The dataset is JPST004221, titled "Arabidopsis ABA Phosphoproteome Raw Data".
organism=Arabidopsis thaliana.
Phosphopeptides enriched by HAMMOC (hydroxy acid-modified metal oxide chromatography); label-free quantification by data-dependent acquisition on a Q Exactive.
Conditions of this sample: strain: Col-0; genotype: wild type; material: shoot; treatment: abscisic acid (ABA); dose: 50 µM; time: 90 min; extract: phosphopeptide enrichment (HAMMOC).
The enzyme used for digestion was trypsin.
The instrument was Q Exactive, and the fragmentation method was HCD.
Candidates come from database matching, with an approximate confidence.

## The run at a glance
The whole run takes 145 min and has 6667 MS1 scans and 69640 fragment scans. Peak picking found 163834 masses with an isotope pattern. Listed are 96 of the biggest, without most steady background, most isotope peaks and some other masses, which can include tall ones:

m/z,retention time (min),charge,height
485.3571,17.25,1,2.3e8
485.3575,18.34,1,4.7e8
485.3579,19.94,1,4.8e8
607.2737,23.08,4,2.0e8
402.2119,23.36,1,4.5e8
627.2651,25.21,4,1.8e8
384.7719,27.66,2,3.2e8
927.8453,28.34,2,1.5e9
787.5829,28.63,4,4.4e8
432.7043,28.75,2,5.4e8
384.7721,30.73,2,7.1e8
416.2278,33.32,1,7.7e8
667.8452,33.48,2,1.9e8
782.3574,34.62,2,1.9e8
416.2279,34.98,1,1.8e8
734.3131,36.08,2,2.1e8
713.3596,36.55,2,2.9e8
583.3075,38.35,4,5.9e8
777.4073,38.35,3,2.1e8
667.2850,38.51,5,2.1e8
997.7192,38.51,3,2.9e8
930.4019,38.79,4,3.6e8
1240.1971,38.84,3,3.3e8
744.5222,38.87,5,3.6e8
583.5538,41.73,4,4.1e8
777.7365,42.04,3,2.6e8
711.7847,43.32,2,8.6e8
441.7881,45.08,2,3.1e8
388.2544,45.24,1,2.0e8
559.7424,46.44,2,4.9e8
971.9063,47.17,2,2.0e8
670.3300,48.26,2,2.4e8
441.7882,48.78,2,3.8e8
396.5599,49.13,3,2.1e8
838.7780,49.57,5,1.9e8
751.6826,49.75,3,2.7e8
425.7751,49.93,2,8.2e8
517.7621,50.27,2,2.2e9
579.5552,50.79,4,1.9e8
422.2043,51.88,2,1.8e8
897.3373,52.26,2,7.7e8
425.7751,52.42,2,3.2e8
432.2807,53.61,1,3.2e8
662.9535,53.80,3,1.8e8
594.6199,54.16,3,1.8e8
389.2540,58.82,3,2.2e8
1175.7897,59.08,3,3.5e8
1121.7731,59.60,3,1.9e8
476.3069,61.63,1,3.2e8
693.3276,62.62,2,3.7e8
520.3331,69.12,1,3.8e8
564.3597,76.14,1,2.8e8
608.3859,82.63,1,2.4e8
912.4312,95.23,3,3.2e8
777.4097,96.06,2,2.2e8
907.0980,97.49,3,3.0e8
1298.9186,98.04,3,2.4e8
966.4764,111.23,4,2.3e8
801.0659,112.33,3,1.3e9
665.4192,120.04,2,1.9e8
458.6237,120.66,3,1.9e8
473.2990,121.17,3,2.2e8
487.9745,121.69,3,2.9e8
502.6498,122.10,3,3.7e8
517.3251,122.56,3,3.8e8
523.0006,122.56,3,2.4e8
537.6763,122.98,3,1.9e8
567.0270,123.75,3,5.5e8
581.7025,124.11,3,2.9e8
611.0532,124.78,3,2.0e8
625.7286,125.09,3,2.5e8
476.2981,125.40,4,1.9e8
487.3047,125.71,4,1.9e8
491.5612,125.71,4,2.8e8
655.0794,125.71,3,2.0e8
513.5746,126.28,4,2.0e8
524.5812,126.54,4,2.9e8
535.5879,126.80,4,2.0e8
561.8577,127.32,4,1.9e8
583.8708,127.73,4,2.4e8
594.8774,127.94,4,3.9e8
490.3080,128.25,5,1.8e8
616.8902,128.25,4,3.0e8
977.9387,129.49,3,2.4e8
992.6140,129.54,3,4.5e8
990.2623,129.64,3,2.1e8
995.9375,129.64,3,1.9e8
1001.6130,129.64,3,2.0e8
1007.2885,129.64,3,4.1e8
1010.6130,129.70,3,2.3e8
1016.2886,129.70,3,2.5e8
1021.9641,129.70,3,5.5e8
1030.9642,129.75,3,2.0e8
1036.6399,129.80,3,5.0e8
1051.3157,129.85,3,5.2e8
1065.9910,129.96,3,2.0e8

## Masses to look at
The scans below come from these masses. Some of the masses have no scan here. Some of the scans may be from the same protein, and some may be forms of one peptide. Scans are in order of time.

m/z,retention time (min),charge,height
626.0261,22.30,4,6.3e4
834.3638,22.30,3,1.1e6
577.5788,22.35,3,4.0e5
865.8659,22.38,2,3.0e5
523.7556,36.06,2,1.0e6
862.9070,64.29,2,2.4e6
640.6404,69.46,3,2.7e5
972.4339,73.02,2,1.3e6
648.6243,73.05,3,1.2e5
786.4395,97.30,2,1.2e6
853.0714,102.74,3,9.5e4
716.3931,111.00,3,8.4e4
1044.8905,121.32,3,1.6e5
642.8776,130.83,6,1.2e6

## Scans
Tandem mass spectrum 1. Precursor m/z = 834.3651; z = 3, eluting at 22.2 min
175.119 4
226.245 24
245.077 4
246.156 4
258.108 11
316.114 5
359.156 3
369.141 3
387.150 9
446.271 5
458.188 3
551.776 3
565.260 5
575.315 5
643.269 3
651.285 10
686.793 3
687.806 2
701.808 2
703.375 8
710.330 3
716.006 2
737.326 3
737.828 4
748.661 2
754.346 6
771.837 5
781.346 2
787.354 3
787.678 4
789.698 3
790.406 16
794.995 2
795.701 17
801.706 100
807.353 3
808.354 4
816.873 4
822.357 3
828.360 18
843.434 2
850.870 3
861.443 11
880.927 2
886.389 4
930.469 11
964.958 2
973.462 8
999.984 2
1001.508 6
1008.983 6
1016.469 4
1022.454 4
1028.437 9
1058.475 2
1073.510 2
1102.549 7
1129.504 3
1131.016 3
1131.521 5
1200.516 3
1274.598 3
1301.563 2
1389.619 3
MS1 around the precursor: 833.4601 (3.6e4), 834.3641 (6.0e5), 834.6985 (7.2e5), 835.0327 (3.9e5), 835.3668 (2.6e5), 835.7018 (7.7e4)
What each peak is: 175.119 y1, 246.156 y2, 446.271 y4, 575.315 y5, 703.375 y6, 790.406 y7, 861.443 y8, 1028.437 y9, 1200.516 y11, 686.793 y13^2+, 808.354 y15^2+, 1022.454 y19^2+, 748.661 y21^3+, 258.108 b3, 387.150 b4, 458.188 b5, 643.269 b7, 886.389 b9, 1129.504 b11, 565.260 b11^2+, 1301.563 b13, 651.285 b13^2+, 701.808 b14^2+, 737.326 b15^2+, 843.434 y8-H2O, 930.469 y9-H3PO4, 1001.508 y10-H3PO4, 1102.549 y11-H3PO4, 551.776 y11-H3PO4^2+, 1274.598 y13-H3PO4, 1389.619 y14-H3PO4, 816.873 y16-H3PO4^2+, 880.927 y17-H3PO4^2+, 973.462 y19-H3PO4^2+, 1008.983 y20-H3PO4^2+, 1073.510 y21-H3PO4^2+, 1131.016 y22-H3PO4^2+, 369.141 b4-H2O, 771.837 b16-H3PO4^2+, 807.353 b17-H3PO4^2+, 850.870 b18-H3PO4^2+, 359.156 a4, 801.706 precursor-H3PO4^3+, 828.360 precursor-H2O^3+, 245.077 internal DE, 316.114 internal ADE, 737.828 b15^2+ iso1, 1131.521 y22-H3PO4^2+ iso1
ID: AADEAGQKDKDGDTAS(ph)ASQETVAR
Chance of being right: 99%
Not ruled out: none close

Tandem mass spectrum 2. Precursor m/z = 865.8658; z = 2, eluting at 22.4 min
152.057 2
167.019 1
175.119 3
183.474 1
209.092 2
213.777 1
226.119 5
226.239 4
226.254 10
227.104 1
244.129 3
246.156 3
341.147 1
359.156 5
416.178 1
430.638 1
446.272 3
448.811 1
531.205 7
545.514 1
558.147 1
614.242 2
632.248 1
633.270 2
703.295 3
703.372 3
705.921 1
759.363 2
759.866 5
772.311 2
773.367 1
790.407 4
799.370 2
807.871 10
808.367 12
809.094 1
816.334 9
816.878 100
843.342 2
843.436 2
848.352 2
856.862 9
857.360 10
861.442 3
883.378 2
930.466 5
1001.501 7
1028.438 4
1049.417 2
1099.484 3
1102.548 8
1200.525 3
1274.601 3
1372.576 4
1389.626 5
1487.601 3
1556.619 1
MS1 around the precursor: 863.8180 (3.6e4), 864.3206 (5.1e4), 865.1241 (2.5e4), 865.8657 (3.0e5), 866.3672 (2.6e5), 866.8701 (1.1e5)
Compared with scan 1, the neutral mass is about 770.36 Da lighter. Shared peaks include that scan's y1, y2, y4, y6, y7, y8, y9 and y11. Shifted by that mass: that scan's b11 to 359.156 (b3 here), b13 to 531.205 (b5 here).
What each peak is: 175.119 y1, 246.156 y2, 446.272 y4, 703.372 y6, 790.407 y7, 861.442 y8, 1028.438 y9, 1099.484 y10, 1200.525 y11, 1372.576 y13, 1487.601 y14, 244.129 b2, 359.156 b3, 416.178 b4, 531.205 b5, 632.248 b6, 703.295 b7, 1556.619 b15, 843.436 y8-H2O, 930.466 y9-H3PO4, 1001.501 y10-H3PO4, 1102.548 y11-H3PO4, 1274.601 y13-H3PO4, 1389.626 y14-H3PO4, 759.363 y15-H3PO4^2+, 226.119 b2-H2O, 227.104 b2-NH3, 341.147 b3-H2O, 614.242 b6-H2O, 772.311 b8-H3PO4, 843.342 b9-H3PO4, 816.878 precursor-H3PO4^2+, 856.862 precursor-H2O^2+, 857.360 precursor-NH3^2+
ID: DKDGDTAS(ph)ASQETVAR
Chance of being right: 99%
Not ruled out: none close

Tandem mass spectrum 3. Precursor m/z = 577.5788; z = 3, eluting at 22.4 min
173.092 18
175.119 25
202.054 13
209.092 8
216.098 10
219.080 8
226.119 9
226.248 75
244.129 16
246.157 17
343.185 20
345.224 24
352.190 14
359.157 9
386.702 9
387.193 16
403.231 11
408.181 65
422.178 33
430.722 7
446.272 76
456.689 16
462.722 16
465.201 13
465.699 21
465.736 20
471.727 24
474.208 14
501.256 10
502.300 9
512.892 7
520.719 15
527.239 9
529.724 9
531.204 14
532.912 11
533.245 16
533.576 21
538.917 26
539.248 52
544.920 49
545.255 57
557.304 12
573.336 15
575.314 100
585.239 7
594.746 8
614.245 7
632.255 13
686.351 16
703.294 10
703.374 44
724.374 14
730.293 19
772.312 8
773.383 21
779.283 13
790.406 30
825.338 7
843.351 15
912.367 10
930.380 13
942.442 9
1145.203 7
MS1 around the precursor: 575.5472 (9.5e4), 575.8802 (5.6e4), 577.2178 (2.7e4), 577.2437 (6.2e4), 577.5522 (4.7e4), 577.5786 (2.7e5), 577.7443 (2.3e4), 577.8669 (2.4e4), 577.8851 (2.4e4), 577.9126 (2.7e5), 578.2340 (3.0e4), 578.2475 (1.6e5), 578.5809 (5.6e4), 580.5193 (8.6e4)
Same neutral mass as scan 2, in a different charge state and at about the same time. Shared peaks include scan 2's b5, b6, b7, y1, y2, y4, y6 and y7.
What each peak is: 175.119 y1, 246.157 y2, 345.224 y3, 446.272 y4, 575.314 y5, 703.374 y6, 352.190 y6^2+, 790.406 y7, 244.129 b2, 359.157 b3, 531.204 b5, 632.255 b6, 703.294 b7, 557.304 y5-H2O, 686.351 y6-NH3, 343.185 y6-H2O^2+, 773.383 y7-NH3, 386.702 y7-H2O^2+, 387.193 y7-NH3^2+, 465.736 y9-H3PO4^2+, 501.256 y10-H3PO4^2+, 226.119 b2-H2O, 614.245 b6-H2O, 772.312 b8-H3PO4, 843.351 b9-H3PO4, 422.178 b9-H3PO4^2+, 930.380 b10-H3PO4, 529.724 b11-H3PO4^2+, 544.920 precursor-H3PO4^3+, 173.092 internal TA, 216.098 internal SQ, 545.255 precursor-H3PO4^3+ iso1
ID: DKDGDTAS(ph)ASQETVAR
Chance of being right: 99%
Not ruled out: none close

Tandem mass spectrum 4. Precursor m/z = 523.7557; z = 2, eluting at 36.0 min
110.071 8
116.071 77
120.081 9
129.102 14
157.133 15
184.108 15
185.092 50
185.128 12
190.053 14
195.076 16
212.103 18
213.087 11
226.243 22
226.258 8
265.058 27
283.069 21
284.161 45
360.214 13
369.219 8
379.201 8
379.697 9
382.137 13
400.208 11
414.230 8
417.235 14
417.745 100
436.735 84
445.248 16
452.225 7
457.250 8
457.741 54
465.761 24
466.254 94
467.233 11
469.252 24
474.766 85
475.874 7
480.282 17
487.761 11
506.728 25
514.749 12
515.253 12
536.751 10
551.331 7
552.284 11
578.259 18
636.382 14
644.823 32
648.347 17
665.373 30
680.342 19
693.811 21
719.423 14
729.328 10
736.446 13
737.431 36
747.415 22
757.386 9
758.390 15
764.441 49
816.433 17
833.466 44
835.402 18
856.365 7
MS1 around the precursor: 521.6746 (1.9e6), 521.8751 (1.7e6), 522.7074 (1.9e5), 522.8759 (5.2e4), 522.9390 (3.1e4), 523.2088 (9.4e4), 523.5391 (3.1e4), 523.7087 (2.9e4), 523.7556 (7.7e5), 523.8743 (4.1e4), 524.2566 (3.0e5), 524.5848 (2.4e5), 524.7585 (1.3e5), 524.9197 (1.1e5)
What each peak is: 116.071 y1, 283.069 y2, 382.137 y3, 578.259 y5, 835.402 y7, 212.103 b2, 469.252 b4, 665.373 b6, 764.441 b7, 185.092 y2-H3PO4, 265.058 y2-H2O, 284.161 y3-H3PO4, 480.282 y5-H3PO4, 636.382 y6-H3PO4, 737.431 y7-H3PO4, 369.219 y7-H3PO4^2+, 417.745 y8-H3PO4^2+, 195.076 b2-NH3, 452.225 b4-NH3, 648.347 b6-NH3, 747.415 b7-NH3, 833.466 b8-H3PO4, 417.235 b8-H3PO4^2+, 184.108 a2, 736.446 a7, 474.766 precursor-H3PO4^2+, 514.749 precursor-H2O^2+, 551.331 internal PTRPV, 515.253 precursor-H2O^2+ iso1
ID: NPTRPVVS(ph)P
Chance of being right: 99%
Not ruled out: none close

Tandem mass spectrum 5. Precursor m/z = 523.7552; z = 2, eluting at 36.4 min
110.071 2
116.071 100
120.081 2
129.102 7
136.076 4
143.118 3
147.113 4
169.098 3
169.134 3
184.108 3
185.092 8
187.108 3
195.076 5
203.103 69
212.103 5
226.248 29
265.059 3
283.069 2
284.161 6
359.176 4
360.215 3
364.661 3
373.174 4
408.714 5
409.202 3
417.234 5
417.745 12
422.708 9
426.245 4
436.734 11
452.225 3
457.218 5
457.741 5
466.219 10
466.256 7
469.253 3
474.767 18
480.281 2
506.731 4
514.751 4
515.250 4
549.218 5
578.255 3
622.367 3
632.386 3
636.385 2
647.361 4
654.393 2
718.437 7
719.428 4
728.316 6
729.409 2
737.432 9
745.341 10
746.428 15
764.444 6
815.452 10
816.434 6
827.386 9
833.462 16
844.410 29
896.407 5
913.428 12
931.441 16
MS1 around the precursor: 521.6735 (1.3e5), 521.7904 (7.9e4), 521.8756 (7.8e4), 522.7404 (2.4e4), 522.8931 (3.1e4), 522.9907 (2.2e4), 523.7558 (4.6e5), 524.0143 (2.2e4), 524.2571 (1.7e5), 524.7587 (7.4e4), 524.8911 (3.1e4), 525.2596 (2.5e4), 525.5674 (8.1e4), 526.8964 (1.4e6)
What each peak is: 116.071 y1, 203.103 y2, 654.393 y6, 212.103 b2, 549.218 b4, 745.341 b6, 373.174 b6^2+, 844.410 b7, 422.708 b7^2+, 931.441 b8, 466.219 b8^2+, 185.092 y2-H2O, 284.161 y3-H2O, 480.281 y5-H2O, 636.385 y6-H2O, 737.432 y7-H3PO4, 409.202 y7-H2O^2+, 417.745 y8-H3PO4^2+, 195.076 b2-NH3, 647.361 b6-H3PO4, 728.316 b6-NH3, 364.661 b6-NH3^2+, 746.428 b7-H3PO4, 827.386 b7-NH3, 833.462 b8-H3PO4, 913.428 b8-H2O, 417.234 b8-H3PO4^2+, 457.218 b8-H2O^2+, 184.108 a2, 474.767 precursor-H3PO4^2+, 514.751 precursor-H2O^2+, 169.098 internal VS-H2O, 187.108 internal VS, 515.250 precursor-H2O^2+ iso1
ID: NPT(ph)RPVVSP
Chance of being right: 99%
Not ruled out: none close

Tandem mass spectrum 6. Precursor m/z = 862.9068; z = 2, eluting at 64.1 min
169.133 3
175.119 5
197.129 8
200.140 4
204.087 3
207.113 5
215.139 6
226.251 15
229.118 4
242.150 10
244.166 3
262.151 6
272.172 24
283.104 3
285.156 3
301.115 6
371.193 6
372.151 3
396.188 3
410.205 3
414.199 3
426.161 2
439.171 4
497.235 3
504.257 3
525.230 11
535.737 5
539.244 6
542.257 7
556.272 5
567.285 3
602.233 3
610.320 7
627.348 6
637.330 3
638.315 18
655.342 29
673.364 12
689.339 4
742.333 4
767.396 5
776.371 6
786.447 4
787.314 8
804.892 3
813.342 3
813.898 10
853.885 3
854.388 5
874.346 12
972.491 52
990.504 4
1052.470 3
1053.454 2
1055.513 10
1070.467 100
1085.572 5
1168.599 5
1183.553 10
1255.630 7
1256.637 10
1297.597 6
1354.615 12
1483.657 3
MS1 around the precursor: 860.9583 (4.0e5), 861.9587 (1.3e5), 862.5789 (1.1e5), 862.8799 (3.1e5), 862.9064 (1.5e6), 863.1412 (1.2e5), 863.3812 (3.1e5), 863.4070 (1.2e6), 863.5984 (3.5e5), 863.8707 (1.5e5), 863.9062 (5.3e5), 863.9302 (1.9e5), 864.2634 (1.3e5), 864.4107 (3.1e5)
What each peak is: 175.119 y1, 272.172 y2, 439.171 y3, 602.233 y4, 787.314 y6, 874.346 y7, 1070.467 y9, 535.737 y9^2+, 1183.553 y10, 1297.597 y11, 1354.615 y12, 1483.657 y13, 742.333 y13^2+, 242.150 b3, 371.193 b4, 542.257 b6, 655.342 b7, 504.257 y4-H3PO4, 689.339 y6-H3PO4, 776.371 y7-H3PO4, 972.491 y9-H3PO4, 1085.572 y10-H3PO4, 1256.637 y12-H3PO4, 410.205 b5-H2O, 525.230 b6-NH3, 637.330 b7-H2O, 638.315 b7-NH3, 627.348 a7, 854.388 precursor-NH3^2+, 169.133 internal PV-CO, 197.129 internal PV, 229.118 internal VE, 283.104 internal EGN-H2O, 285.156 internal GNL, 301.115 internal EGN, 414.199 internal EGNL
ID: AAVEGNLPVSGQYS(ph)PR
Chance of being right: 99%
Not ruled out: none close

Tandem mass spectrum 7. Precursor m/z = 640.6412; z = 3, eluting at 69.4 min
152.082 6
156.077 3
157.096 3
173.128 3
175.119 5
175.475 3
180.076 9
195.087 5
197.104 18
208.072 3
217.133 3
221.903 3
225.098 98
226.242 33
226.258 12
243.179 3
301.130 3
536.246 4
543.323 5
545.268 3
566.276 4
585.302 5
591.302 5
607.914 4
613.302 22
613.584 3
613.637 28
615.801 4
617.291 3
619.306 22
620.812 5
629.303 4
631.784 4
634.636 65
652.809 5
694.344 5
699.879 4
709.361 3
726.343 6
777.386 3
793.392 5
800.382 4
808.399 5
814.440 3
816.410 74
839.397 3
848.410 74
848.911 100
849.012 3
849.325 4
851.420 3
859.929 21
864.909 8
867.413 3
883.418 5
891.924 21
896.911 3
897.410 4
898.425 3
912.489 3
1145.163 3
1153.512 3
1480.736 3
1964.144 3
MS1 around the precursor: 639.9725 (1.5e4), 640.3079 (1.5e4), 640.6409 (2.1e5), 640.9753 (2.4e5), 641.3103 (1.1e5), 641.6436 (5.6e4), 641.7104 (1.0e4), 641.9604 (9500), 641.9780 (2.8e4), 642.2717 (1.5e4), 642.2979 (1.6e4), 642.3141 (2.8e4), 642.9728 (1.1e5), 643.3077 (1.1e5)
What each peak is: 175.119 y1, 617.291 y9^2+, 652.809 y10^2+, 726.343 y11^2+, 848.410 y13^2+, 891.924 y14^2+, 225.098 b2, 793.392 y6-CH4SO, 620.812 y10-CH4SO^2+, 694.344 y11-CH4SO^2+, 816.410 y13-CH4SO^2+, 859.929 y14-CH4SO^2+, 883.418 y14-NH3^2+, 197.104 a2, 619.306 precursor-CH4SO^3+, 634.636 precursor-H2O^3+, 536.246 internal PQFY, 848.911 y13^2+ iso1
ID: HSPFFAGYRPQFYM(ox)R
Chance of being right: 70%
Not ruled out: none close

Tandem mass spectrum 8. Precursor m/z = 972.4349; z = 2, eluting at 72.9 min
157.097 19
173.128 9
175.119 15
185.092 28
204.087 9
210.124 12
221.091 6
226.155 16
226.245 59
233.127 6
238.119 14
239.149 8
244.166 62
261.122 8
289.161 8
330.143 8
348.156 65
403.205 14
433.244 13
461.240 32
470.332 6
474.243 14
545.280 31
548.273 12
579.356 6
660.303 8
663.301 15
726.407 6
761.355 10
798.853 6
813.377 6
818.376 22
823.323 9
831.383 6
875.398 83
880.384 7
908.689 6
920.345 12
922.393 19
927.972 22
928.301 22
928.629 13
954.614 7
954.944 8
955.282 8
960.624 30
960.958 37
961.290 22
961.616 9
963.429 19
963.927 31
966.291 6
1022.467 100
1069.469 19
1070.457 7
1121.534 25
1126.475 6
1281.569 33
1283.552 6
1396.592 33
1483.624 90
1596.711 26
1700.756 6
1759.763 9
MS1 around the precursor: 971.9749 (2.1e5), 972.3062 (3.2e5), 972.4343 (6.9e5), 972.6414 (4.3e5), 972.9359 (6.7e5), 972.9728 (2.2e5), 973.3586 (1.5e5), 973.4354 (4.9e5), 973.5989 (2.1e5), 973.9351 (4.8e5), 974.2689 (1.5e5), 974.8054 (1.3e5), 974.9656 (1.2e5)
What each peak is: 175.119 y1, 289.161 y2, 403.205 y3, 474.243 y4, 545.280 y5, 660.303 y6, 761.355 y7, 818.376 y8, 875.398 y9, 1022.467 y10, 1121.534 y11, 1281.569 y12, 1396.592 y13, 1483.624 y14, 1596.711 y15, 798.853 y15^2+, 1759.763 y16, 880.384 y16^2+, 185.092 b2, 348.156 b3, 461.240 b4, 548.273 b5, 663.301 b6, 823.323 b7, 922.393 b8, 1069.469 b9, 330.143 b3-H2O, 157.097 a2, 433.244 a4, 963.429 precursor-H2O^2+, 963.927 precursor-NH3^2+, 233.127 internal PY-CO, 261.122 internal PY
ID: SPYLSDC(cam)VFGGTDAANNR
Chance of being right: 99%
Not ruled out: none close

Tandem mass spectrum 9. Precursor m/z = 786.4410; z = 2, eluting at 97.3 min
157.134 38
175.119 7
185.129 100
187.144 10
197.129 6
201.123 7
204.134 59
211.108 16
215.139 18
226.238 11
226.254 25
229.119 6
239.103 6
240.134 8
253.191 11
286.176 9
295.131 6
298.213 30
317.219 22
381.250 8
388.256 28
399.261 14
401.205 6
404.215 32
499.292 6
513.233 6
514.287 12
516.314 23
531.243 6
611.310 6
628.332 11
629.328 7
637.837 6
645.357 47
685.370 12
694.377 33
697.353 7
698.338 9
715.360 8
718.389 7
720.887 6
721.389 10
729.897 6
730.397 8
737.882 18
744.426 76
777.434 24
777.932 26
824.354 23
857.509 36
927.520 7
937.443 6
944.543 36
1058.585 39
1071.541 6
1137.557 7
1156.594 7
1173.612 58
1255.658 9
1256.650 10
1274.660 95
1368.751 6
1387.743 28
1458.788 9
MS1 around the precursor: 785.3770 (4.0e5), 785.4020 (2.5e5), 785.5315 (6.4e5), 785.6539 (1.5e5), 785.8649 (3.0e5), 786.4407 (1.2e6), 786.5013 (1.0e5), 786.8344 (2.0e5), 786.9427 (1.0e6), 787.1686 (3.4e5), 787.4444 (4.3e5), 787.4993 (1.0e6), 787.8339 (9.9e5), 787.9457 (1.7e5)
What each peak is: 204.134 y2, 317.219 y3, 388.256 y4, 516.314 y5, 645.357 y6, 744.426 y7, 857.509 y8, 944.543 y9, 1058.585 y10, 1173.612 y11, 1274.660 y12, 637.837 y12^2+, 1387.743 y13, 694.377 y13^2+, 1458.788 y14, 729.897 y14^2+, 185.129 b2, 298.213 b3, 399.261 b4, 514.287 b5, 628.332 b6, 715.360 b7, 927.520 b9, 1255.658 b12, 499.292 y5-NH3, 1156.594 y11-NH3, 1256.650 y12-H2O, 685.370 y13-H2O^2+, 720.887 y14-H2O^2+, 381.250 b4-H2O, 611.310 b6-NH3, 697.353 b7-H2O, 698.338 b7-NH3, 157.134 a2, 777.434 precursor-H2O^2+, 187.144 internal LT-CO, 197.129 internal LT-H2O, 201.123 internal SI, 211.108 internal VE-H2O, 215.139 internal LT, 229.119 internal VE, 286.176 internal ALT, 401.205 internal ALTD, 721.389 y14-H2O^2+ iso1, 730.397 y14^2+ iso1, 777.932 precursor-H2O^2+ iso1
ID: IALTDNSIVEQALGK
Chance of being right: 90%
Not ruled out: none close

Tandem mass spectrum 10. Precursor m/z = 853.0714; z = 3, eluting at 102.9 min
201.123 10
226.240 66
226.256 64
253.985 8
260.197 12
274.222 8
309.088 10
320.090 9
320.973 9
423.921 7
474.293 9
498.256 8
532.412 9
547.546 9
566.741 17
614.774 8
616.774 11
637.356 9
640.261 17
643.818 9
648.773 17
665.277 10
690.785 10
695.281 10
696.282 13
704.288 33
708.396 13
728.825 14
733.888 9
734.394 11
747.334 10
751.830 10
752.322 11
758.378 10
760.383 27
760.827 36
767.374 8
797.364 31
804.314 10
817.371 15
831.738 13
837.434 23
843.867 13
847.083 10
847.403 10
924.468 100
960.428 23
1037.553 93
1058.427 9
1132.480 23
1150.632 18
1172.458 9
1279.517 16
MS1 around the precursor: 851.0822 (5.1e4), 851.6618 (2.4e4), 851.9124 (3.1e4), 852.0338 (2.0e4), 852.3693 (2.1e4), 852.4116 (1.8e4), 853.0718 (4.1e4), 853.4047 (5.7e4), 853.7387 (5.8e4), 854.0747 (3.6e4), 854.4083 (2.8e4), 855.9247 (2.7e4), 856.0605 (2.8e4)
What each peak is: 260.197 y2, 474.293 y4, 637.356 y5, 708.396 y6, 837.434 y7, 924.468 y8, 1037.553 y9, 1150.632 y10, 797.364 b7, 960.428 b8, 1132.480 b10, 566.741 b10^2+, 1279.517 b11, 640.261 b11^2+, 704.288 b12^2+, 760.827 b13^2+, 817.371 b14^2+, 695.281 b12-H2O^2+, 751.830 b13-H2O^2+, 752.322 b13-NH3^2+, 831.738 precursor-CH4SO^3+, 847.403 precursor-NH3^3+, 201.123 internal IS, 320.090 internal GDM(ox)
ID: M(ox)VHNGIEYGDM(ox)QLISEAYDVLK
Chance of being right: 99%
Not ruled out: none close

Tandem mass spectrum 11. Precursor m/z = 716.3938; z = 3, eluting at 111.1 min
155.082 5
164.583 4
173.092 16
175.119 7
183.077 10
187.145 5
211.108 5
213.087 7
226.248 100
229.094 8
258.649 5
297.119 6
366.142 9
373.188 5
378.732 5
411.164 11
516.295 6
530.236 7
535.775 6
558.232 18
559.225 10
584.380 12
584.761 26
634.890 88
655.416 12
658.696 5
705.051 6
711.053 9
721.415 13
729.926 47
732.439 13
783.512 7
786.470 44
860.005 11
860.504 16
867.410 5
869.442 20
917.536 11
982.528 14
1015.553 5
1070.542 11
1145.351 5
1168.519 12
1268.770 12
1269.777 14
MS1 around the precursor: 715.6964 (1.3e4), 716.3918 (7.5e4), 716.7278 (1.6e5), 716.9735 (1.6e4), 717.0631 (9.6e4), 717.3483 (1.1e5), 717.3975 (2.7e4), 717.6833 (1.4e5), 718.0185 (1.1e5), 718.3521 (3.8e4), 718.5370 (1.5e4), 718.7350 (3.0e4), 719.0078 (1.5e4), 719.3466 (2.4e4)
What each peak is: 584.380 y6, 655.416 y7, 783.512 y8, 1268.770 y12, 634.890 y12^2+, 729.926 y13^2+, 786.470 y14^2+, 860.005 y15^2+, 721.415 y13-NH3^2+, 183.077 b2-H2O, 297.119 b3-H2O, 411.164 b4-H2O, 558.232 b5-H2O, 173.092 a2, 229.094 internal NN, 373.188 internal PFQ, 860.504 y15^2+ iso1, 1269.777 y12 iso1
ID: EANNFLW(kyn)PFQLKAPLGGLK
Chance of being right: 40%
Not ruled out: none close

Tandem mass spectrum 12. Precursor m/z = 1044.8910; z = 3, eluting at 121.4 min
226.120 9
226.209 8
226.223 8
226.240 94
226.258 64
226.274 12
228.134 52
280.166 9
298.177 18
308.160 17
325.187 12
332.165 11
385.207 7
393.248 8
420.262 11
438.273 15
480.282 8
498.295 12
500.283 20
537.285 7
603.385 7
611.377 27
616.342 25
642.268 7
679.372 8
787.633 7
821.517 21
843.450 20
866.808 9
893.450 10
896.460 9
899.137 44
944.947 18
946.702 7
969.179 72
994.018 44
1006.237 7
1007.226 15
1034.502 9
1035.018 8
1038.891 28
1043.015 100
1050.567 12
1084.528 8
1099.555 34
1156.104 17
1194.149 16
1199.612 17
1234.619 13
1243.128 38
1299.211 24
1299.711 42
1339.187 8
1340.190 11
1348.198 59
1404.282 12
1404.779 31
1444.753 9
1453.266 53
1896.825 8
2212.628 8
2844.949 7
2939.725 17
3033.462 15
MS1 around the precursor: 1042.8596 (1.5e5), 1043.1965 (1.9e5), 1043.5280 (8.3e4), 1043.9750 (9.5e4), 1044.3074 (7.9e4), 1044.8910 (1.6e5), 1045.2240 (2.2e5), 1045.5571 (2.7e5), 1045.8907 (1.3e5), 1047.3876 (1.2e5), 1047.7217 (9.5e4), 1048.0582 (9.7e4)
What each peak is: 616.342 y6, 944.947 y16^2+, 1043.015 y18^2+, 1099.555 y19^2+, 1156.104 y20^2+, 1199.612 y21^2+, 1243.128 y22^2+, 1348.198 y24^2+, 1453.266 y26^2+, 969.179 y26^3+, 228.134 b2, 325.187 b3, 438.273 b4, 994.018 y18-H3PO4^2+, 1034.502 y18-NH3^2+, 1050.567 y19-H3PO4^2+, 1194.149 y22-H3PO4^2+, 1234.619 y22-NH3^2+, 1299.211 y24-H3PO4^2+, 1339.187 y24-H2O^2+, 1404.282 y26-H3PO4^2+, 1444.753 y26-NH3^2+, 308.160 b3-NH3, 420.262 b4-H2O, 1038.891 precursor-H2O^3+, 280.166 internal PLS-H2O, 298.177 internal PLS, 385.207 internal PLSS, 498.295 internal PLSSL, 611.377 internal PLSSLL, 1299.711 y24-H3PO4^2+ iso1, 1404.779 y26-H3PO4^2+ iso1
ID: QVPLPLSSLLPVPLSDLYFNRS(ph)PTATAR
Chance of being right: 75%
Not ruled out: QVPLPLSSLLPVPLS(ph)DLYFNRSPTATAR, probability 15%

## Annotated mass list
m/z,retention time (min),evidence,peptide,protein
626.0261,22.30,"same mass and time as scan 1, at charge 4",AADEAGQKDKDGDTAS(ph)ASQETVAR,RPN10
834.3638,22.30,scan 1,AADEAGQKDKDGDTAS(ph)ASQETVAR,RPN10
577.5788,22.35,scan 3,DKDGDTAS(ph)ASQETVAR,RPN10
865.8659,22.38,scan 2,DKDGDTAS(ph)ASQETVAR,RPN10
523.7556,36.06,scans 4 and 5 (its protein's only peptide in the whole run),NPTRPVVS(ph)P,PAT24 (rests on one peptide)
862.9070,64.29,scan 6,AAVEGNLPVSGQYS(ph)PR,PGD1
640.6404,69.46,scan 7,HSPFFAGYRPQFYM(ox)R (uncertain),"TUFA, if the peptide is right"
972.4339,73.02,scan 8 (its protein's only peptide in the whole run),SPYLSDC(cam)VFGGTDAANNR,AD domain-containing protein (A0A178WHV7) (rests on one peptide)
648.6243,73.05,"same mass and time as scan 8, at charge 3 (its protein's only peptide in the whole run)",SPYLSDC(cam)VFGGTDAANNR,AD domain-containing protein (A0A178WHV7) (rests on one peptide)
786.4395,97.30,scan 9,IALTDNSIVEQALGK,RPL7B
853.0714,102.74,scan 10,M(ox)VHNGIEYGDM(ox)QLISEAYDVLK,PGD1 (or a close relative)
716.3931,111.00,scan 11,EANNFLW(kyn)PFQLKAPLGGLK (only a guess),"RPL7B (or a close relative), if the peptide is right"
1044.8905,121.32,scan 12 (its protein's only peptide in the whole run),QVPLPLSSLLPVPLSDLYFNRS(ph)PTATAR (site uncertain),WRC domain-containing protein (A0A654F2C6) (rests on one peptide)
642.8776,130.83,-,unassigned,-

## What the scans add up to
- Scans 1, 2 and 3: 2 peptides of 26S proteasome non-ATPase regulatory subunit 4 homolog (RPN10, P55034). These scans cover residues 248-271 of its 386 residues.
- Scans 6 and 10: 2 peptides of 6-phosphogluconate dehydrogenase, decarboxylating 1, chloroplastic (PGD1, Q9SH69). These scans cover residues 49-64 and 189-210 of its 487 residues. 1 of the peptides could also come from a close relative.